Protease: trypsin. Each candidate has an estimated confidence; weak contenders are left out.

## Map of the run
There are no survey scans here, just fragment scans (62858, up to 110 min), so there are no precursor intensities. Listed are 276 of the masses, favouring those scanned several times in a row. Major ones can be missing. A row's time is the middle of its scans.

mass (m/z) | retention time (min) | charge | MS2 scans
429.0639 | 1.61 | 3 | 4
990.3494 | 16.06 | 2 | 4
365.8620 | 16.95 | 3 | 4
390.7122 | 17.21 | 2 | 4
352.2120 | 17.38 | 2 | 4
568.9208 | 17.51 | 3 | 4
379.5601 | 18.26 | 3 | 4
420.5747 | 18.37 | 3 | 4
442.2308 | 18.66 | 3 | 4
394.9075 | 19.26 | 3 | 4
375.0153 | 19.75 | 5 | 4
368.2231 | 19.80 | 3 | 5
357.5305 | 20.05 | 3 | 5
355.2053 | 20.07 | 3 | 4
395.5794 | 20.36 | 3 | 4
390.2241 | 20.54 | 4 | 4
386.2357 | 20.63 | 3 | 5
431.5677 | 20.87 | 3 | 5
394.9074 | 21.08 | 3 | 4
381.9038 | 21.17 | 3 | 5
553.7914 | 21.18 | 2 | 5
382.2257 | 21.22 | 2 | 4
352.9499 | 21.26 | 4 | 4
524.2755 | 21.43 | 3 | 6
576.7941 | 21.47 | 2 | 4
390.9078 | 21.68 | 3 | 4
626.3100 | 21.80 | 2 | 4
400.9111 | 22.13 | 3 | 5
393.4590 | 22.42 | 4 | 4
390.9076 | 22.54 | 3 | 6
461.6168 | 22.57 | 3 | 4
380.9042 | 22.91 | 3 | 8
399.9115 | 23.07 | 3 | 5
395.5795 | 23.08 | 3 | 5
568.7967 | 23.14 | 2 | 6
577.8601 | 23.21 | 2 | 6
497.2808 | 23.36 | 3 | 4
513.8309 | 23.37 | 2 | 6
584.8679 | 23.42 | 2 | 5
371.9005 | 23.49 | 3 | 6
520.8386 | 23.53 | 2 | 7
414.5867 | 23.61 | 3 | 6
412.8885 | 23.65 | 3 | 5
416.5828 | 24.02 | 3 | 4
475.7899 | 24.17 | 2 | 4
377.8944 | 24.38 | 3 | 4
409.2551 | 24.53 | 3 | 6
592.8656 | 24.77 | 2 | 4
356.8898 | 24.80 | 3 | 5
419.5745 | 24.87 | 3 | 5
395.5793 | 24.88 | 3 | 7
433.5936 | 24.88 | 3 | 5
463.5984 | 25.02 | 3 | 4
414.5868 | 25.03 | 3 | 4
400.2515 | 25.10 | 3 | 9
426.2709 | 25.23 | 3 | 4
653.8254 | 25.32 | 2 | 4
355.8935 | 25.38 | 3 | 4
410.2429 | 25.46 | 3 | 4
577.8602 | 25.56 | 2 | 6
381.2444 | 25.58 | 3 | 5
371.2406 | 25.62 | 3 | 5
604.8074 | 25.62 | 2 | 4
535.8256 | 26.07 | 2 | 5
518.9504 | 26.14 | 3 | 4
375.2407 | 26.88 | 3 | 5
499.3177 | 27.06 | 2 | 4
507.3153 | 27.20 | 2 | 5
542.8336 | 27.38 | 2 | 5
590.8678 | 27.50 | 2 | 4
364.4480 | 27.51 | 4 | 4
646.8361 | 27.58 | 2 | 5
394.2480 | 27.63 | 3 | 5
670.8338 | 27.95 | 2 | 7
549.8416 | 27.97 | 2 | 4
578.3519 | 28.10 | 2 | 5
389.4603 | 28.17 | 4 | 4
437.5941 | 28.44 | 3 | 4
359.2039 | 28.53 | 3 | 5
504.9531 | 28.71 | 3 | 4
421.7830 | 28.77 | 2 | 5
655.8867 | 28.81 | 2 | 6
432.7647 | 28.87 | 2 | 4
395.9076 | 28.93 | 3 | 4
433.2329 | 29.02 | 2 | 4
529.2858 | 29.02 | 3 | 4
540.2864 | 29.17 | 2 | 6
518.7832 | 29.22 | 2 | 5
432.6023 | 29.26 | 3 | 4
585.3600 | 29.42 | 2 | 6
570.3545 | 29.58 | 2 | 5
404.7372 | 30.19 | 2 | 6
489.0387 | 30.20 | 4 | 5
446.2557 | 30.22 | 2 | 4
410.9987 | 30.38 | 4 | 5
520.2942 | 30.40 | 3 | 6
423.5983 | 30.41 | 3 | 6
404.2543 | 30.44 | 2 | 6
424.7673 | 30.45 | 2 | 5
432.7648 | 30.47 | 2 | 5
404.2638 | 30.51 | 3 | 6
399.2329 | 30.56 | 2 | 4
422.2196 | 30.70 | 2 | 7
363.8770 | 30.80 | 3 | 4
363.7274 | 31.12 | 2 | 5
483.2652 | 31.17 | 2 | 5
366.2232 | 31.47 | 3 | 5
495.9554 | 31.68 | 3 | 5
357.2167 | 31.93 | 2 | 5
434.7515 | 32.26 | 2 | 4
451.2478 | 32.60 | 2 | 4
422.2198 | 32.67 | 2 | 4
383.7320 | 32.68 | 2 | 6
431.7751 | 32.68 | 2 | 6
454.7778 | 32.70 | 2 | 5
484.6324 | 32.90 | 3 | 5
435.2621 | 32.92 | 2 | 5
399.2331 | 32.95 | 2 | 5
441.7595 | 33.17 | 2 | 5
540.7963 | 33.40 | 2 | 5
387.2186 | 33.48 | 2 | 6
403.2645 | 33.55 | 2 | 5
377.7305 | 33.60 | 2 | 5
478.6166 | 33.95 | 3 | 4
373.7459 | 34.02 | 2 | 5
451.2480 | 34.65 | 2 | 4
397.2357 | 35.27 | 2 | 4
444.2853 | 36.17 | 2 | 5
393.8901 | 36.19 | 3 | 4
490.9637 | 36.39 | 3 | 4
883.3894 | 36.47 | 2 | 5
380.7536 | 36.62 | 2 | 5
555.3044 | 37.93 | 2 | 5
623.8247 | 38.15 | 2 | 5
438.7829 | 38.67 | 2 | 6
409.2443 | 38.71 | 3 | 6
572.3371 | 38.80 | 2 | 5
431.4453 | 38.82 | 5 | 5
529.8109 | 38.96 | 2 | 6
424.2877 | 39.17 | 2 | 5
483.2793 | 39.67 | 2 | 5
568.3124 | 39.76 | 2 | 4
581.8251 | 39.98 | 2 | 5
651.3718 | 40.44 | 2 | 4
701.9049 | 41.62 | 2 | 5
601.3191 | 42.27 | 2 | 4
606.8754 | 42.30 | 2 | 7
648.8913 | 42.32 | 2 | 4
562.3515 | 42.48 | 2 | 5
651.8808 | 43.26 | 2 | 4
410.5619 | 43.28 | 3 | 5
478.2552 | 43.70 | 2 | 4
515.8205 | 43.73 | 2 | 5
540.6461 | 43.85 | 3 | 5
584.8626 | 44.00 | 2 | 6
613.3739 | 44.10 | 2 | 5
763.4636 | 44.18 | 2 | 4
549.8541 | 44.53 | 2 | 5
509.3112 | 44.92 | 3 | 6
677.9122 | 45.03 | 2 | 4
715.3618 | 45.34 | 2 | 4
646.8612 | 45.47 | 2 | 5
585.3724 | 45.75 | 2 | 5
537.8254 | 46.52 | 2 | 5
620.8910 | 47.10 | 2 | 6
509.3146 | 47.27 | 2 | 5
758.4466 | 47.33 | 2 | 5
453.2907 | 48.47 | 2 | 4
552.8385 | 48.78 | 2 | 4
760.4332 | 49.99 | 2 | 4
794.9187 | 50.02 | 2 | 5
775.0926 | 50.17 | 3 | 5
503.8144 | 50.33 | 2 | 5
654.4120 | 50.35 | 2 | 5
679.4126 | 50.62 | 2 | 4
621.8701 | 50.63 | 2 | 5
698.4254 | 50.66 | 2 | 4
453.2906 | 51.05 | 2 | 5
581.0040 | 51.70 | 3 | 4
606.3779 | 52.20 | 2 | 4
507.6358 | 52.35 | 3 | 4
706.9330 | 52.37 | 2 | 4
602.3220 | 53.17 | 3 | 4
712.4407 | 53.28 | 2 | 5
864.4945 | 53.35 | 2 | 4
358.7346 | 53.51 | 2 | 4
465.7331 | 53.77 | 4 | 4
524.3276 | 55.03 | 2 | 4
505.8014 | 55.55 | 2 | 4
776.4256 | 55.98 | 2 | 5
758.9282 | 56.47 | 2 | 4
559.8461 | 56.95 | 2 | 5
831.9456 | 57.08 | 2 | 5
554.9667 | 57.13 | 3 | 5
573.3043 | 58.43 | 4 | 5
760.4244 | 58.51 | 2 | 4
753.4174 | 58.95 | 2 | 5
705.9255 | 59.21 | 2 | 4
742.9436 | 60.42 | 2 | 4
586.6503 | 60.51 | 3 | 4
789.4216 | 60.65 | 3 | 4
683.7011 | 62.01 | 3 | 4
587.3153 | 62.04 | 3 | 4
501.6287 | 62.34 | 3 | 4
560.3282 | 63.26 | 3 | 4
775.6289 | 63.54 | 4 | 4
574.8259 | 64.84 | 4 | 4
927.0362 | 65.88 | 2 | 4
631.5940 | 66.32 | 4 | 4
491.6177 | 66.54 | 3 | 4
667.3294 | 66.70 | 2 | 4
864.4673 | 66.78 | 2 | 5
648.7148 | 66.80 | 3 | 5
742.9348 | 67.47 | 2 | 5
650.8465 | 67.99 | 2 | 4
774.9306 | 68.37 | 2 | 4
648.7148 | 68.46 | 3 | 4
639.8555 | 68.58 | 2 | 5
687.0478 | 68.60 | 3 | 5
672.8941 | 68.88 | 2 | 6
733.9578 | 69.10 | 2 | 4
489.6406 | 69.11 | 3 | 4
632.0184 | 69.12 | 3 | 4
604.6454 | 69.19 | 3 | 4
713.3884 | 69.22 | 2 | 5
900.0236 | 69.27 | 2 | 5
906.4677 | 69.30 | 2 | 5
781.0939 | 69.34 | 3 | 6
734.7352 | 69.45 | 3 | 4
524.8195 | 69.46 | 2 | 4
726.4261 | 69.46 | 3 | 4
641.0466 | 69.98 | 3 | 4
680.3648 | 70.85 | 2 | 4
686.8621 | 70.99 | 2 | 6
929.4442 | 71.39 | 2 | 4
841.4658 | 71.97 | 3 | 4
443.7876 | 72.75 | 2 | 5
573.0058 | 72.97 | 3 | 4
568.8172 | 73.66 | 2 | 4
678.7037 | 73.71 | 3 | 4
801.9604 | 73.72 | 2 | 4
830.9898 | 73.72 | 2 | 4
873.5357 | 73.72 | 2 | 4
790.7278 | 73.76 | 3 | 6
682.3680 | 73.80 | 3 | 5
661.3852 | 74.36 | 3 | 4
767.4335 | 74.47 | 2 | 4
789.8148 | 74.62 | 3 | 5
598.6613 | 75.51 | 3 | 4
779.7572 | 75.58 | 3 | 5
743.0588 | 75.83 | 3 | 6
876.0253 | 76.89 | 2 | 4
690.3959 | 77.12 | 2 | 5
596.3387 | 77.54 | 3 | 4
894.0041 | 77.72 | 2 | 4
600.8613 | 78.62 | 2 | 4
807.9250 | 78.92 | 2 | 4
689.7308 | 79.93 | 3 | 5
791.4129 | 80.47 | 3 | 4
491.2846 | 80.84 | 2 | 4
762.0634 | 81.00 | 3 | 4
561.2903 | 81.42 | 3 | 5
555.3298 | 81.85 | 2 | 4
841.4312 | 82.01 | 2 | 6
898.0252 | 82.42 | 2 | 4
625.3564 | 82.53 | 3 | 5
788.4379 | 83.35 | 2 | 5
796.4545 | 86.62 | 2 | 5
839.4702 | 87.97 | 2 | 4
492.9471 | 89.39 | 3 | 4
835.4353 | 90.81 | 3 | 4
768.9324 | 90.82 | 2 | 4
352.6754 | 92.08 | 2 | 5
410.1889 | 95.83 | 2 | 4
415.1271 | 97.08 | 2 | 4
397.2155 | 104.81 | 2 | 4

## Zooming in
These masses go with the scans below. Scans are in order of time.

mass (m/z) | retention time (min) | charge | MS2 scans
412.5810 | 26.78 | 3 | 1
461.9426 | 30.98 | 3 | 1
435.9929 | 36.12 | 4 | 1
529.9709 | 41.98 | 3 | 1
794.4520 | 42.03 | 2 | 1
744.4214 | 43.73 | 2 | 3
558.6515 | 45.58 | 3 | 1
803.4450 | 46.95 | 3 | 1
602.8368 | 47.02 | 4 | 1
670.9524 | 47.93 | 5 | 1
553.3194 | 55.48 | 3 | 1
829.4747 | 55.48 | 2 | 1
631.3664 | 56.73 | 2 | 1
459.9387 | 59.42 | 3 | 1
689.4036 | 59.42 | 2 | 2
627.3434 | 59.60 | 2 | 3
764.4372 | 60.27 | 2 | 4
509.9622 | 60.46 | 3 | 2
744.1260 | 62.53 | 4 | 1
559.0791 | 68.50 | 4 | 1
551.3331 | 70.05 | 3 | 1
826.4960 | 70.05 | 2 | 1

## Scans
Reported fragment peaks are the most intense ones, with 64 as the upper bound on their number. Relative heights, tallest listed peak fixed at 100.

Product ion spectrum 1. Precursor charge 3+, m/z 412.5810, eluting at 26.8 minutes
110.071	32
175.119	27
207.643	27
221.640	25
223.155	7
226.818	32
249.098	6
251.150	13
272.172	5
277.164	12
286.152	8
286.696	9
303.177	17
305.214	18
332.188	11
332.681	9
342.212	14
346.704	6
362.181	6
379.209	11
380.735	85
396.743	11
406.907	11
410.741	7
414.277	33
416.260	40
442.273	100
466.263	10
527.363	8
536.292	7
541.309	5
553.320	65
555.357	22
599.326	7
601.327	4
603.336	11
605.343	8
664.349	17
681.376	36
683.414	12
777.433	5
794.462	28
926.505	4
Labelled peaks: 110.07: imm(H); 175.12: y1; 221.64: b1^2+; 223.16: internal HL-28; 251.15: internal HL; 277.16: y4^2+; 286.15: y2-17; 303.18: y2; 305.21: cleaved tag; 332.68: y5-17^2+; 342.21: b3^2+; 379.21: internal LQH; 406.91: parent-17^3+; 410.74: b4^2+; 414.28: a1; 416.26: y3; 442.27: b1; 527.36: a2; 536.29: y4-17; 553.32: y4; 555.36: b2; 664.35: y5-17; 681.38: y5; 683.41: b3; 777.43: y6-17; 794.46: y6
Rank 1: (tmtpro)-HLQHLQR
Match confidence: 99%

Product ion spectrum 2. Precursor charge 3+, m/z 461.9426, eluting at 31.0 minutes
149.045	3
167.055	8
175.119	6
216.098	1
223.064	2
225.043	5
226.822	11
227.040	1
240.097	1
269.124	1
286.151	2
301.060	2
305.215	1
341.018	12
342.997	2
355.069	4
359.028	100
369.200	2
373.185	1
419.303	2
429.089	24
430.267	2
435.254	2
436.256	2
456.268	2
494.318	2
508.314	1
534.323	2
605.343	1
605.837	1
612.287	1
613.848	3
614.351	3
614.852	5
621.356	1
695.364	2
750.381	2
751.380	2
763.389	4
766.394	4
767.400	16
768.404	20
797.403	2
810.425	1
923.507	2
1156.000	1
Labelled peaks: 175.12: y1; 305.22: cleaved tag; 369.20: y3; 456.27: parent-17^3+; 508.31: b6^2+; 612.29: y5; 810.43: y7; 923.51: y8
Rank 1: (tmtpro)-RLVVNEHGR
Match confidence: 90%

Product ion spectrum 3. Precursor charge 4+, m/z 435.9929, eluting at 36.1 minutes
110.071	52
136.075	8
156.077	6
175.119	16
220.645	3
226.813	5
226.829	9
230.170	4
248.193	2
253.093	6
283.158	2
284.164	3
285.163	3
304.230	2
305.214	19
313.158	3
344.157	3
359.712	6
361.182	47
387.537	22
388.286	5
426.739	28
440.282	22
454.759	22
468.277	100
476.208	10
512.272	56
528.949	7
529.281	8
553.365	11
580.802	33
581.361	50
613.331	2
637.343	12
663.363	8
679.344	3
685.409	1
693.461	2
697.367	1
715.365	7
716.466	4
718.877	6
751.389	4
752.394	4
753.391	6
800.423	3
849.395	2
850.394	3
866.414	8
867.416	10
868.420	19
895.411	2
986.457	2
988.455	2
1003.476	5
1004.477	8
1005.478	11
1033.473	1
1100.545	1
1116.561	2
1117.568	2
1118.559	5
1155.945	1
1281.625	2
Labelled peaks: 110.07: imm(H); 136.08: imm(Y); 175.12: y1; 253.09: internal HD; 305.21: cleaved tag; 344.16: y3-17; 359.71: b3^2+; 361.18: y3; 387.54: y7^3+; 440.28: a1; 454.76: y5^2+; 468.28: b1; 476.21: y4; 512.27: y6^2+; 553.37: a2; 580.80: y7^2+; 581.36: b2; 637.34: y8^2+; 663.36: internal DK(tmtpro)D; 800.42: internal HDK(tmtpro)D
Rank 1: (tmtpro)-YIHDK(tmtpro)DGER
Match confidence: 99%

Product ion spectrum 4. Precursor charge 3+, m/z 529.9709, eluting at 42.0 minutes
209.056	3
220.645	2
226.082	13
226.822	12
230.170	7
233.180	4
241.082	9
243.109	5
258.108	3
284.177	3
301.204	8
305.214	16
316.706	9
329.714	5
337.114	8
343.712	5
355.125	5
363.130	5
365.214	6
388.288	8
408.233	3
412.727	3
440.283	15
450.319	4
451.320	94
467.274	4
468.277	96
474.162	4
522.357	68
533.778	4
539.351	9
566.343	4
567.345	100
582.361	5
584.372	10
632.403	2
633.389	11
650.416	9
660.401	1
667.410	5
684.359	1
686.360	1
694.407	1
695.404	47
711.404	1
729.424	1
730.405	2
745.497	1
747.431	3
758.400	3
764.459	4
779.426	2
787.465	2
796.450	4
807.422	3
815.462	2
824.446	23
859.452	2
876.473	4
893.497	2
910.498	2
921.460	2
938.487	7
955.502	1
Labelled peaks: 243.11: internal NQ; 258.11: internal QE; 305.21: cleaved tag; 440.28: a1; 451.32: y1; 468.28: b1; 522.36: y2; 539.35: a2; 567.35: b2; 632.40: y3-18; 633.39: y3-17; 650.42: y3; 667.41: a3; 695.40: b3; 747.43: y4-17; 764.46: y4; 796.45: a4; 807.42: b4-17; 824.45: b4; 876.47: y5-17; 893.50: y5; 910.50: a5; 921.46: b5-17; 938.49: b5
Rank 1: (tmtpro)-YVQENQAK(tmtpro)
Match confidence: 99%

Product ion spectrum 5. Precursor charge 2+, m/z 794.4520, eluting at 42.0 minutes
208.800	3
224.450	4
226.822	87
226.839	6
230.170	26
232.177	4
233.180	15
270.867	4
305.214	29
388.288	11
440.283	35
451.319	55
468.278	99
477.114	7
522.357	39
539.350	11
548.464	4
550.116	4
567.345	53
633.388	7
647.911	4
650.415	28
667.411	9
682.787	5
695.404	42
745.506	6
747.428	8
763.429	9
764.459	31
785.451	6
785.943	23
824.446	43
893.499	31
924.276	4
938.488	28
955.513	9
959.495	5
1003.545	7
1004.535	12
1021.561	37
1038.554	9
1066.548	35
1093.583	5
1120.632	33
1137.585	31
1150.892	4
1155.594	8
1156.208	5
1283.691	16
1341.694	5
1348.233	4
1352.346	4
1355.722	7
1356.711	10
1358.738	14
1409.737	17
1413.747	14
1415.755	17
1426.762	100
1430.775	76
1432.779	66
Same neutral mass as scan 4, at another charge and at about the same time. Shared peaks include that scan's b3, b4, b5, y1, y2, y3, y4 and y5.
Labelled peaks: 305.21: cleaved tag; 440.28: a1; 451.32: y1; 468.28: b1; 522.36: y2; 539.35: a2; 567.35: b2; 633.39: y3-17; 650.42: y3; 667.41: a3; 695.40: b3; 747.43: y4-17; 764.46: y4; 785.45: parent-18^2+; 785.94: parent-17^2+; 824.45: b4; 893.50: y5; 938.49: b5; 1003.55: y6-18; 1004.54: y6-17; 1021.56: y6; 1038.55: a6; 1066.55: b6; 1120.63: y7; 1137.59: b7
Rank 1: (tmtpro)-YVQENQAK(tmtpro)
Match confidence: 99%

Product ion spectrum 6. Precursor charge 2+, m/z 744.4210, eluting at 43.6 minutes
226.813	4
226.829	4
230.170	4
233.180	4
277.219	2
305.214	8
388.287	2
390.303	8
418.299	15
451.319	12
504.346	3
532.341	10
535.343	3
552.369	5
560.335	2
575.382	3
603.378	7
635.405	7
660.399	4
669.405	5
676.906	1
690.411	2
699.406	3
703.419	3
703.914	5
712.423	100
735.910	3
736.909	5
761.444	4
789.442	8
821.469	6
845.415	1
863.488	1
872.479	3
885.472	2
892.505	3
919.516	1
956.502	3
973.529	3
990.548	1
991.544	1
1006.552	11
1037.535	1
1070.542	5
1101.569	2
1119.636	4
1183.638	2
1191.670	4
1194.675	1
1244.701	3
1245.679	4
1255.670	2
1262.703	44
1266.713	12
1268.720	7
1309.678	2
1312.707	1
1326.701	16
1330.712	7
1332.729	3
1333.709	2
Labelled peaks: 305.21: cleaved tag; 390.30: a1; 418.30: b1; 451.32: y1; 504.35: a2; 532.34: b2; 535.34: y2-17; 552.37: y2; 575.38: a3; 603.38: b3; 635.41: y3-64; 660.40: b4; 699.41: y3; 712.42: parent-64^2+; 735.91: parent-17^2+; 761.44: a5; 789.44: b5; 821.47: y5-64; 872.48: b6-64; 885.47: y5; 892.51: y6-64; 956.50: y6; 973.53: b7-64; 1006.55: y7-64; 1070.54: y7
Rank 1: (tmtpro)-INAGEM(ox)TK(tmtpro)
Match confidence: 99%

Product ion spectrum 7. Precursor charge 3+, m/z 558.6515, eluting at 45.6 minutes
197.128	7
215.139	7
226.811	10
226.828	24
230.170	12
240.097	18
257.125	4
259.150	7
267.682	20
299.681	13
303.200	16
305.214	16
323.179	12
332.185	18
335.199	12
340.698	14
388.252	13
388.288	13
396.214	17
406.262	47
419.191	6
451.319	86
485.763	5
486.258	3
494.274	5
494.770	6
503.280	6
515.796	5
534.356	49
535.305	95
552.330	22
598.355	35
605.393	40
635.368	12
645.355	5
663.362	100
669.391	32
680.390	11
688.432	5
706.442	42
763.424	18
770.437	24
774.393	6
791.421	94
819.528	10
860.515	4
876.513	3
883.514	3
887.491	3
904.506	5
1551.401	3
Labelled peaks: 197.13: internal LT-18; 215.14: internal LT; 257.13: internal QQ; 267.68: y2-64^2+; 299.68: y2^2+; 303.20: y3-64^2+; 305.21: cleaved tag; 335.20: y3^2+; 406.26: b1; 451.32: y1; 534.36: y2-64; 535.31: b2; 598.36: y2; 605.39: y3-64; 635.37: a3; 645.36: b3-18; 663.36: b3; 669.39: y3; 706.44: y4-64; 763.42: a4; 770.44: y4; 774.39: b4-17; 791.42: b4; 819.53: y5-64; 876.51: a5; 904.51: b5
Rank 1: (tmtpro)-TEQQLTAM(ox)K(tmtpro)
Match confidence: 99%

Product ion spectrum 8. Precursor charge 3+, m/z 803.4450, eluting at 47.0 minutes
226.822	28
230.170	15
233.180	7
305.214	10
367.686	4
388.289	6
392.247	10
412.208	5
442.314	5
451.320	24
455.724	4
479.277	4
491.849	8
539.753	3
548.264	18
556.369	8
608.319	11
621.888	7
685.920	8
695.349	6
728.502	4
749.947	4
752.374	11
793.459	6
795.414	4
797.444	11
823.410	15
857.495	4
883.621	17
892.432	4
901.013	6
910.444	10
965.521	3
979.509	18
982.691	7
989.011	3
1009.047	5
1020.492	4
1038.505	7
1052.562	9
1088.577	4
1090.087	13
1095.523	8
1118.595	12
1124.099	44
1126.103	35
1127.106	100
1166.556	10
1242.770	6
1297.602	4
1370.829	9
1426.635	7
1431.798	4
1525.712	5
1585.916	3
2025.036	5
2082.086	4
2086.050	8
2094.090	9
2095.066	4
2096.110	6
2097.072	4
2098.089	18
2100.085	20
Labelled peaks: 305.21: cleaved tag; 392.25: b1; 442.31: y2^2+; 451.32: y1; 479.28: b2; 491.85: y3^2+; 556.37: y4^2+; 608.32: b3; 621.89: y5^2+; 685.92: y7^2+; 695.35: b4; 749.95: y8^2+; 752.37: b5; 793.46: y9^2+; 795.41: a6; 797.44: parent-18^3+; 823.41: b6; 857.50: y11^2+; 883.62: y2; 892.43: b7-18; 901.01: y12^2+; 910.44: b7; 965.52: y13^2+; 979.51: b14^2+; 982.69: y3; 1009.05: y14^2+; 1020.49: b8-18; 1038.51: b8; 1095.52: b9; 1166.56: b10; 1242.77: y5; 1297.60: b11; 1370.83: y7; 1426.64: b12; 1525.71: b13; 1585.92: y9
Rank 1: (tmtpro)-SSESGASQGAMEVK(tmtpro)K(tmtpro)
Match confidence: 99%

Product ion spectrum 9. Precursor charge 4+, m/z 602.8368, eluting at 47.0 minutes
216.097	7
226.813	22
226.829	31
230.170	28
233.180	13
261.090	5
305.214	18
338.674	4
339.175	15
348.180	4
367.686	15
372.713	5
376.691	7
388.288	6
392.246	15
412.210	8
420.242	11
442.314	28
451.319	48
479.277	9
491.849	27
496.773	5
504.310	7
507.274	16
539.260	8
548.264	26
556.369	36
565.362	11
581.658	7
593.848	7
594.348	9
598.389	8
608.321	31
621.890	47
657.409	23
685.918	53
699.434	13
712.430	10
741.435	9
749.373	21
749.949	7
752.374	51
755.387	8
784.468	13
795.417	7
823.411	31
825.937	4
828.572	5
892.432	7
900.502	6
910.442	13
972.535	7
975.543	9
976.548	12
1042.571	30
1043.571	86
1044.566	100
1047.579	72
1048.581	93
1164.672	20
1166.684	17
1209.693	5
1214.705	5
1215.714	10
The same neutral mass as scan 8, in a different charge state and at about the same time. The peaks in common include scan 8's b7, y1, y2^2+, y3^2+, y4^2+, y5^2+, y7^2+ and y8^2+.
Labelled peaks: 216.10: internal SGA; 305.21: cleaved tag; 392.25: b1; 442.31: y2^2+; 451.32: y1; 479.28: b2; 491.85: y3^2+; 556.37: y4^2+; 608.32: b3; 621.89: y5^2+; 657.41: y6^2+; 685.92: y7^2+; 741.44: y8-17^2+; 749.95: y8^2+; 752.37: b5; 795.42: a6; 823.41: b6; 892.43: b7-18; 910.44: b7
Rank 1: (tmtpro)-SSESGASQGAMEVK(tmtpro)K(tmtpro)
Match confidence: 99%

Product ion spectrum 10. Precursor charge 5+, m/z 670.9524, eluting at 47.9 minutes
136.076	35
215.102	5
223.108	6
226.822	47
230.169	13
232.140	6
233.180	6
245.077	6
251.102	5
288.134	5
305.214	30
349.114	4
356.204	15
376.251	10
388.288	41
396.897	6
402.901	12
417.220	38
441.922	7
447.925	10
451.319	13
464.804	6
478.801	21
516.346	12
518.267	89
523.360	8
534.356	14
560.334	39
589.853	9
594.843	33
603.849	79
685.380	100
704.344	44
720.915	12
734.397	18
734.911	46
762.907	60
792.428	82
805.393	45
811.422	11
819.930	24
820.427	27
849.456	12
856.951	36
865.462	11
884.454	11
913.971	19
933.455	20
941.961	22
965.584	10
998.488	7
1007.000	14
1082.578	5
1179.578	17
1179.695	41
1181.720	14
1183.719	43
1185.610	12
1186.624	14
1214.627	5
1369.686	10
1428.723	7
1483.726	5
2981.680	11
Labelled peaks: 136.08: imm(Y); 215.10: internal VD; 223.11: internal YS-28; 232.14: y2; 245.08: internal DE; 251.10: internal YS; 288.13: internal TW; 305.21: cleaved tag; 356.20: b3; 402.90: b8^3+; 417.22: y4; 478.80: b6^2+; 516.35: internal TK(tmtpro)-18; 518.27: y5; 534.36: internal TK(tmtpro); 560.33: b7^2+; 594.84: b8-18^2+; 603.85: b8^2+; 685.38: b9^2+; 704.34: y6; 734.40: y10^2+; 734.91: b10^2+; 762.91: y11^2+; 792.43: b11^2+; 805.39: y7; 811.42: y12-17^2+; 819.93: y12^2+; 820.43: y12^2+ M+1; 849.46: b17^3+; 856.95: b12^2+; 884.45: y13^2+; 913.97: b13^2+; 933.46: y14-17^2+; 941.96: y14^2+; 998.49: b15-17^2+; 1007.00: b15^2+
Rank 1: AQRPAK(tmtpro)YSYVDENGETK(tmtpro)TWTGQGR
Match confidence: 99%

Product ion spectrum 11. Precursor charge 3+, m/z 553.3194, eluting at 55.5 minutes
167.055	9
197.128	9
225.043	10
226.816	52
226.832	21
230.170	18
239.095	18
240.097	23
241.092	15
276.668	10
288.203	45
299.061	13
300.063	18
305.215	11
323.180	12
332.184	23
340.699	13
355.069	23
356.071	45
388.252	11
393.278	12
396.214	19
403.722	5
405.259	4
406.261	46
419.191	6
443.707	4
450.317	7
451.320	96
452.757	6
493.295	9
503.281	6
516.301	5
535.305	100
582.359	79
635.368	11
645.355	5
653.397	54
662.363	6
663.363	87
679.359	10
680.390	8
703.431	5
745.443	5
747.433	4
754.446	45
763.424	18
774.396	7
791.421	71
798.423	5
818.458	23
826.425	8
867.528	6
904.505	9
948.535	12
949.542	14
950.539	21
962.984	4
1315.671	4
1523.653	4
Against scan 7, the neutral mass is about 16.00 Da lighter. The peaks in common include that scan's b1, b2, b3, b4, b5 and y1. Moved by the same mass: that scan's y2 to 582.36, y3 to 653.40, y4 to 754.45.
Labelled peaks: 305.22: cleaved tag; 406.26: b1; 451.32: y1; 535.31: b2; 582.36: y2; 635.37: a3; 645.36: b3-18; 653.40: y3; 663.36: b3; 754.45: y4; 763.42: a4; 774.40: b4-17; 791.42: b4; 867.53: y5; 904.51: b5
Rank 1: (tmtpro)-TEQQLTAMK(tmtpro)
Match confidence: 99%

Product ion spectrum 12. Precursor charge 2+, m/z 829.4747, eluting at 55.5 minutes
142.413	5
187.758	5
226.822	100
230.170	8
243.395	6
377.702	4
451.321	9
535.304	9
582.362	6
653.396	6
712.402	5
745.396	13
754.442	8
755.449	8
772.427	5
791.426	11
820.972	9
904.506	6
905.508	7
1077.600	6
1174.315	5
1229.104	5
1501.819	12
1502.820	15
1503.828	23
Same neutral mass as scan 11, at another charge and at about the same time. Recurring here: scan 11's b2, b4, b5, y1, y2, y3 and y4.
Labelled peaks: 451.32: y1; 535.30: b2; 582.36: y2; 653.40: y3; 754.44: y4; 791.43: b4; 820.97: parent-17^2+; 904.51: b5; 905.51: b5 M+1
Rank 1: (tmtpro)-TEQQLTAMK(tmtpro)
Match confidence: 99%

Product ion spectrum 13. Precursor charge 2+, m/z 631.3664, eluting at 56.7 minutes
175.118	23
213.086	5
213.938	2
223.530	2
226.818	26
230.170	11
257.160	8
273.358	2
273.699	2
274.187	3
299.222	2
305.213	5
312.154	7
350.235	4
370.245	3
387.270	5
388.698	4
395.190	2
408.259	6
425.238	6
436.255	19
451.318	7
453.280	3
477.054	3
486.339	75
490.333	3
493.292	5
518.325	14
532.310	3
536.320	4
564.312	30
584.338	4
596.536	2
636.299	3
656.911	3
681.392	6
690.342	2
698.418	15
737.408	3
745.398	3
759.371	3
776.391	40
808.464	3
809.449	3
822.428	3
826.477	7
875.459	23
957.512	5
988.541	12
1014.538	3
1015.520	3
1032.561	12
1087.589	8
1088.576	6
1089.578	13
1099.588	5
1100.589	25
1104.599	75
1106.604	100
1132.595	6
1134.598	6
Labelled peaks: 175.12: y1; 213.09: internal PD; 257.16: y2-17; 274.19: y2; 305.21: cleaved tag; 312.15: internal PDV; 370.25: y3-17; 387.27: y3; 408.26: a1; 425.24: internal PDVI; 436.26: b1; 486.34: y4; 536.32: a2; 564.31: b2; 584.34: y5-17; 681.39: y6-17; 698.42: y6; 759.37: b4-17; 776.39: b4; 808.46: y7-18; 809.45: y7-17; 826.48: y7; 875.46: b5; 988.54: b6
Rank 1: (tmtpro)-MQPDVIVR
Match confidence: 99%

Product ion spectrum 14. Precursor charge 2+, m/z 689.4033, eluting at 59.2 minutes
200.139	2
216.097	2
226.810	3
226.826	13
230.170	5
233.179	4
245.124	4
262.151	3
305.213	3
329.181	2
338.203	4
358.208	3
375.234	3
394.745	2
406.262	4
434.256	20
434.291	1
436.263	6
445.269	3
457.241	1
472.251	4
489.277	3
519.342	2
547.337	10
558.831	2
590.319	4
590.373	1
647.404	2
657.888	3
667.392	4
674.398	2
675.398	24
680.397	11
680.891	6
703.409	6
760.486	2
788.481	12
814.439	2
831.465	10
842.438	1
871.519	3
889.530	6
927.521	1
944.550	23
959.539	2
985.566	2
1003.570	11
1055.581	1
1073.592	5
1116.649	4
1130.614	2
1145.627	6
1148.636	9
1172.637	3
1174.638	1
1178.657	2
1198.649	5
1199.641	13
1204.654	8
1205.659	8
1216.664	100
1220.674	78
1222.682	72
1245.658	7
Labelled peaks: 245.12: y2-17; 262.15: y2; 305.21: cleaved tag; 329.18: internal LTN; 358.21: y3-17; 375.23: y3; 406.26: a1; 434.26: b1; 457.24: internal QLTN; 472.25: y4-17; 489.28: y4; 519.34: a2; 547.34: b2; 590.32: y5; 647.40: a3; 675.40: b3; 680.40: parent-18^2+; 680.89: parent-17^2+; 703.41: y6; 760.49: a4; 788.48: b4; 814.44: y7-17; 831.47: y7; 871.52: b5-18; 889.53: b5; 927.52: y8-17; 944.55: y8; 985.57: b6-18; 1003.57: b6; 1116.65: b7
Rank 1: (tmtpro)-EIQLTNISR
Match confidence: 99%

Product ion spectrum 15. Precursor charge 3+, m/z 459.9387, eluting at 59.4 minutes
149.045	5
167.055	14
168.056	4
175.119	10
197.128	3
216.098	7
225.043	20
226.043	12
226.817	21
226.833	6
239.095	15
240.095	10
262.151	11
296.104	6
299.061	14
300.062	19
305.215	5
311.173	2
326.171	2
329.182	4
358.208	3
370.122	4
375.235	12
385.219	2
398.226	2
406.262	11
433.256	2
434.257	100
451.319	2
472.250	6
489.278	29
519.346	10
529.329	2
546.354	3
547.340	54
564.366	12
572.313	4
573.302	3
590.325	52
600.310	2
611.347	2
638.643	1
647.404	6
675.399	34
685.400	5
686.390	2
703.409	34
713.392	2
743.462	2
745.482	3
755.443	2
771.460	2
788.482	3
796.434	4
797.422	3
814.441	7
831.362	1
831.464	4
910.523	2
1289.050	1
The same neutral mass as scan 14, at another charge and at about the same time. The peaks in common include that scan's b3, b4, y2, y3, y4, y5, y6 and y7.
Labelled peaks: 175.12: y1; 216.10: internal TN; 262.15: y2; 305.22: cleaved tag; 311.17: internal LTN-18; 329.18: internal LTN; 358.21: y3-17; 375.24: y3; 406.26: a1; 434.26: b1; 472.25: y4-17; 489.28: y4; 519.35: a2; 529.33: b2-18; 547.34: b2; 572.31: y5-18; 573.30: y5-17; 590.33: y5; 647.40: a3; 675.40: b3; 685.40: y6-18; 703.41: y6; 771.46: b4-17; 788.48: b4; 814.44: y7-17; 831.46: y7
Rank 1: (tmtpro)-EIQLTNISR
Match confidence: 99%

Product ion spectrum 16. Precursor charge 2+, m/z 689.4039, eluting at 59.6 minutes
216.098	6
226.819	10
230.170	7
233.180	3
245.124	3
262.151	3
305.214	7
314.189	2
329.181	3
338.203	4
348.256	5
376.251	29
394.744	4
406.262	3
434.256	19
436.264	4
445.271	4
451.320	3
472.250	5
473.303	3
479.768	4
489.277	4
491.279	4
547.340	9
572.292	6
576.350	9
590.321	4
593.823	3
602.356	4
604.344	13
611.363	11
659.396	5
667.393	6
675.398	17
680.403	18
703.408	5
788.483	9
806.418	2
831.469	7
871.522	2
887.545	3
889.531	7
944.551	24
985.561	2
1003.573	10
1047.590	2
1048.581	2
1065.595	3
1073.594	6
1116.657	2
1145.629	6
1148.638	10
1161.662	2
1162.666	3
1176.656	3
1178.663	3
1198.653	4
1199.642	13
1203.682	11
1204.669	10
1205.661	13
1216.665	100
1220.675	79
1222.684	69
The same neutral mass as scan 15, in a different charge state and at about the same time. Recurring here: that scan's b2, b3, b4, y2, y4, y5, y6 and y7.
Labelled peaks: 245.12: y2-17; 262.15: y2; 305.21: cleaved tag; 329.18: internal LTN; 406.26: a1; 434.26: b1; 472.25: y4-17; 489.28: y4; 547.34: b2; 590.32: y5; 675.40: b3; 680.40: parent-18^2+; 703.41: y6; 788.48: b4; 831.47: y7; 871.52: b5-18; 889.53: b5; 944.55: y8; 985.56: b6-18; 1003.57: b6; 1116.66: b7; 1203.68: b8
Rank 1: (tmtpro)-EIQLTNISR
Match confidence: 99%

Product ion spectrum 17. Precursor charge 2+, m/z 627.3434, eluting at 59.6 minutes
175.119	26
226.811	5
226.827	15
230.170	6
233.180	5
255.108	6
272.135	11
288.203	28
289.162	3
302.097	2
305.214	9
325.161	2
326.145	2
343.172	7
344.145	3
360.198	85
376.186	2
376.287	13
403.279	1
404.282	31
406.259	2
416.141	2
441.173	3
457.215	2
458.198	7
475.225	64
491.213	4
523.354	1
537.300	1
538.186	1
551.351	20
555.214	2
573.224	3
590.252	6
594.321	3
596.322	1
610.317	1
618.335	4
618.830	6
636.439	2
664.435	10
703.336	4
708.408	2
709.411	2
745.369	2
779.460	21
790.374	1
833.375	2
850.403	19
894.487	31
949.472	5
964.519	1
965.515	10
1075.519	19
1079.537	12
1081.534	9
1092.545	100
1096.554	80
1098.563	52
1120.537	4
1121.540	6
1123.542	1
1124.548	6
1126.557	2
Labelled peaks: 175.12: y1; 272.14: y2-17; 289.16: y2; 302.10: internal DDA; 305.21: cleaved tag; 343.17: y3-17; 344.15: internal LDD; 360.20: y3; 376.19: internal FLD; 376.29: a1; 404.28: b1; 416.14: internal DDAN; 457.22: y4-18; 458.20: y4-17; 475.23: y4; 491.21: internal FLDD; 523.35: a2; 551.35: b2; 573.22: y5-17; 590.25: y5; 618.34: parent-18^2+; 618.83: parent-17^2+; 636.44: a3; 664.44: b3; 703.34: y6; 779.46: b4; 833.38: y7-17; 850.40: y7; 894.49: b5
Rank 1: (tmtpro)-VFLDDANR
Match confidence: 99%

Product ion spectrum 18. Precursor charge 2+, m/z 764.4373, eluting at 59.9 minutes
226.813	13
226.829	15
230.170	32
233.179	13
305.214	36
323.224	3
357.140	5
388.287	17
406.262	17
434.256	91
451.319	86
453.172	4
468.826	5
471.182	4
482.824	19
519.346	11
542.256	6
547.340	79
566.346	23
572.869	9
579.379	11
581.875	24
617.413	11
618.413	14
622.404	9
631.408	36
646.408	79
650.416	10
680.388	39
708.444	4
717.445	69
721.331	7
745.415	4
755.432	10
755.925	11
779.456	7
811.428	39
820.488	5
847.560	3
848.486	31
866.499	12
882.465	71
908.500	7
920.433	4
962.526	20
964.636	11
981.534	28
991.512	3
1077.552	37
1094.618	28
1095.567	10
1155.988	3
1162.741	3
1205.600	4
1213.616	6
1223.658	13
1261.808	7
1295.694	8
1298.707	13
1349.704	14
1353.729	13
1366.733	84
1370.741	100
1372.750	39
Labelled peaks: 305.21: cleaved tag; 406.26: a1; 434.26: b1; 451.32: y1; 519.35: a2; 547.34: b2; 566.35: y2; 618.41: a3; 646.41: b3; 680.39: y3; 717.45: b4; 755.43: parent-18^2+; 755.93: parent-17^2+; 811.43: y4; 820.49: a5; 848.49: b5; 882.47: y5; 962.53: b6; 981.53: y6; 1077.55: b7; 1094.62: y7
Rank 1: (tmtpro)-ELVAMNDK(tmtpro)
Match confidence: 99%

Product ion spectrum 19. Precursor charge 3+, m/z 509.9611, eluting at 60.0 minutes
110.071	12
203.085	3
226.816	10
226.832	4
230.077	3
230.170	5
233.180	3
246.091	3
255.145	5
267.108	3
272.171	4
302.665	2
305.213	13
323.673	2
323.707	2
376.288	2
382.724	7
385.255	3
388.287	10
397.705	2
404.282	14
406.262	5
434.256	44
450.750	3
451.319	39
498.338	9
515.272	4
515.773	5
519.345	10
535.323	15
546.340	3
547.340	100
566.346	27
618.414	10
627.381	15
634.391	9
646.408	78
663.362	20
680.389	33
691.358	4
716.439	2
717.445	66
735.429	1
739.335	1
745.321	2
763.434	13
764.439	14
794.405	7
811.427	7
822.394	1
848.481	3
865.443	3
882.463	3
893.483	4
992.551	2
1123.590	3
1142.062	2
The same neutral mass as scan 18, in a different charge state and at about the same time. Shared peaks include that scan's b3, b4, b5, y1, y2, y3, y4 and y5.
Labelled peaks: 203.09: internal AM; 230.08: internal ND; 246.09: internal MN; 305.21: cleaved tag; 397.71: y4-17^2+; 406.26: a1; 434.26: b1; 451.32: y1; 519.35: a2; 547.34: b2; 566.35: y2; 618.41: a3; 646.41: b3; 663.36: y3-17; 680.39: y3; 717.45: b4; 764.44: parent^2+; 794.41: y4-17; 811.43: y4; 848.48: b5; 865.44: y5-17; 882.46: y5
Rank 1: (tmtpro)-ELVAMNDK(tmtpro)
Match confidence: 99%

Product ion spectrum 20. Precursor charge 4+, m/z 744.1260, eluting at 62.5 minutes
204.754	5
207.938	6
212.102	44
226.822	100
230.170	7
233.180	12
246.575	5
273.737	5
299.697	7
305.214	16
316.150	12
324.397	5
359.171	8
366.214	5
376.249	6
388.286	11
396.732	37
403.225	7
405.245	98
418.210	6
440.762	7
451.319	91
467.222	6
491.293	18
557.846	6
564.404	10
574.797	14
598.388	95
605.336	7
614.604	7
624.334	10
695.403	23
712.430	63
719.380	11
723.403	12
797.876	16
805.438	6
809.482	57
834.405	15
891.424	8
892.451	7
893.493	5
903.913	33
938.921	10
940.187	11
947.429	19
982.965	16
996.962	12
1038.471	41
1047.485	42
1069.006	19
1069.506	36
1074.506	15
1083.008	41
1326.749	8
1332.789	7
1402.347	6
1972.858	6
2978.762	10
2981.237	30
Labelled peaks: 212.10: internal PN; 299.70: y2^2+; 305.21: cleaved tag; 359.17: internal PNF; 396.73: y4-17^2+; 405.25: y4^2+; 440.76: y5^2+; 451.32: y1; 491.29: b1; 598.39: y2; 605.34: b3; 695.40: y3-17; 712.43: y3; 719.38: b4; 797.88: b12^2+; 809.48: y4; 834.41: b5; 891.42: b6; 903.91: b14^2+; 938.92: b15-17^2+; 947.43: b15^2+; 996.96: b16^2+; 1047.49: b17^2+; 1083.01: b18^2+
Rank 1: (tmtpro)-WGGNDGSTEETRPDSVTAPNFK(tmtpro)
Match confidence: 99%

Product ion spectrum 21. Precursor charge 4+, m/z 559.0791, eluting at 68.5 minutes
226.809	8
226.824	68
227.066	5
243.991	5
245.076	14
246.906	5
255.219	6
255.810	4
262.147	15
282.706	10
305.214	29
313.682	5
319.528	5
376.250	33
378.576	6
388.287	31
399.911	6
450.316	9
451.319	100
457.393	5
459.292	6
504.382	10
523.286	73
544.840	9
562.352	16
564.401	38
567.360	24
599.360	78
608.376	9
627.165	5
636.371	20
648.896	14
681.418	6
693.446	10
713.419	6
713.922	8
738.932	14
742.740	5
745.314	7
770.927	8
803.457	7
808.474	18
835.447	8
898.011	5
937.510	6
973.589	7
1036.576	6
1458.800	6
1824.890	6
Labelled peaks: 227.07: internal ED-18; 245.08: internal ED; 282.71: y2^2+; 305.21: cleaved tag; 376.25: b1; 451.32: y1; 523.29: b2; 562.35: internal EK(tmtpro); 564.40: y2; 599.36: b5^2+; 608.38: a3; 636.37: b3; 648.90: b6^2+; 693.45: y3; 713.42: b7^2+; 713.92: b7^2+ M+1; 770.93: b8^2+; 808.47: y4; 835.45: b9^2+; 937.51: y5; 1036.58: y6
Rank 1: (tmtpro)-AM(ox)IEK(tmtpro)VEDELK(tmtpro)
Match confidence: 99%

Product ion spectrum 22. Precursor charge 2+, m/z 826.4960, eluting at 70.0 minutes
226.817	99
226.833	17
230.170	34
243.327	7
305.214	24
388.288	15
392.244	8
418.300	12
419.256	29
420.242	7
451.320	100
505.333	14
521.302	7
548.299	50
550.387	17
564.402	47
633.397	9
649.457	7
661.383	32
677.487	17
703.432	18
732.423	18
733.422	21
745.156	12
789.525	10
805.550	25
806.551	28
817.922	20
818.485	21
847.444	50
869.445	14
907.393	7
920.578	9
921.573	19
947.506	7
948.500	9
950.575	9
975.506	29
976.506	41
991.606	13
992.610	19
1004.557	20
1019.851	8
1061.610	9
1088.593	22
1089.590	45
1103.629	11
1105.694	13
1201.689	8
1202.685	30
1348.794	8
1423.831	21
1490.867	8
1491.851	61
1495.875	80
Labelled peaks: 305.21: cleaved tag; 419.26: b1; 451.32: y1; 548.30: b2; 564.40: y2; 633.40: a3; 661.38: b3; 677.49: y3; 732.42: b4; 805.55: y4; 847.44: b5; 920.58: y5; 947.51: a6; 975.51: b6; 991.61: y6; 1088.59: b7; 1201.69: b8
Rank 1: (tmtpro)-NEIADQILK(tmtpro)
Match confidence: 99%
Further peaks fit a co-eluting peptide: (tmtpro)-LEGVTAEVVK(tmtpro), 2+, precursor 827.01. Ions: 550.39: y2; 649.46: y3; 703.43: b4; 1004.56: b7; 1103.63: b8

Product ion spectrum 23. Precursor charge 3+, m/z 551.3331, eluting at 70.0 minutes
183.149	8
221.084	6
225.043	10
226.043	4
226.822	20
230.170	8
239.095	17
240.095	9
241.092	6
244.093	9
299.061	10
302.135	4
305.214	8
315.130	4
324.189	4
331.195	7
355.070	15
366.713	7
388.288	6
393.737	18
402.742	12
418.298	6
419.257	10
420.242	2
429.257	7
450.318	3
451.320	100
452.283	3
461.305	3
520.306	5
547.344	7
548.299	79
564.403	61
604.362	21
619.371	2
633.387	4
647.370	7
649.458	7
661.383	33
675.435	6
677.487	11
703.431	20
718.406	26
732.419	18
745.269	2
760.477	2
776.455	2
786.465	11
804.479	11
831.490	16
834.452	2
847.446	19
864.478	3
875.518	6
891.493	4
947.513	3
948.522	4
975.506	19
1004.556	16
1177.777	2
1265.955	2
The same neutral mass as scan 22, at another charge and at about the same time. Recurring here: that scan's b2, b3, b4, b5, b6, y1, y2 and y3.
Labelled peaks: 244.09: internal DQ; 305.21: cleaved tag; 315.13: internal ADQ; 419.26: b1; 451.32: y1; 520.31: a2; 548.30: b2; 564.40: y2; 633.39: a3; 661.38: b3; 677.49: y3; 732.42: b4; 847.45: b5; 947.51: a6; 975.51: b6
Rank 1: (tmtpro)-NEIADQILK(tmtpro)
Match confidence: 99%
Further peaks fit a co-eluting peptide: (tmtpro)-LEGVTAEVVK(tmtpro), 3+, precursor 551.67. Ions: 547.34: b2; 604.36: b3; 649.46: y3; 703.43: b4; 804.48: b5; 875.52: b6; 1004.56: b7

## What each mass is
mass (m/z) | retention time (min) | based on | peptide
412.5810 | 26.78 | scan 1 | (tmtpro)-HLQHLQR
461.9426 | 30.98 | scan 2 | (tmtpro)-RLVVNEHGR
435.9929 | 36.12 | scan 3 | (tmtpro)-YIHDK(tmtpro)DGER
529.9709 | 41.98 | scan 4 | (tmtpro)-YVQENQAK(tmtpro)
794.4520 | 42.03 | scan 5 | (tmtpro)-YVQENQAK(tmtpro)
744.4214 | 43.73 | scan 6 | (tmtpro)-INAGEM(ox)TK(tmtpro)
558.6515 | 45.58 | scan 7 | (tmtpro)-TEQQLTAM(ox)K(tmtpro)
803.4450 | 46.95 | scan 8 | (tmtpro)-SSESGASQGAMEVK(tmtpro)K(tmtpro)
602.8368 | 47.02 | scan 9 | (tmtpro)-SSESGASQGAMEVK(tmtpro)K(tmtpro)
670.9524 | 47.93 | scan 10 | AQRPAK(tmtpro)YSYVDENGETK(tmtpro)TWTGQGR
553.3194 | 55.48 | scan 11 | (tmtpro)-TEQQLTAMK(tmtpro)
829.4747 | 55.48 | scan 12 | (tmtpro)-TEQQLTAMK(tmtpro)
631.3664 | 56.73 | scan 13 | (tmtpro)-MQPDVIVR
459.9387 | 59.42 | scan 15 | (tmtpro)-EIQLTNISR
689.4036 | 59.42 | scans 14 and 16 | (tmtpro)-EIQLTNISR
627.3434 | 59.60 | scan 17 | (tmtpro)-VFLDDANR
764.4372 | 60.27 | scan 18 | (tmtpro)-ELVAMNDK(tmtpro)
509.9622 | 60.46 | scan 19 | (tmtpro)-ELVAMNDK(tmtpro)
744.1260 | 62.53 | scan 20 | (tmtpro)-WGGNDGSTEETRPDSVTAPNFK(tmtpro)
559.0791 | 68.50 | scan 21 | (tmtpro)-AM(ox)IEK(tmtpro)VEDELK(tmtpro)
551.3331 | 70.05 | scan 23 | (tmtpro)-NEIADQILK(tmtpro)
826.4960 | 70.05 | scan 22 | (tmtpro)-NEIADQILK(tmtpro)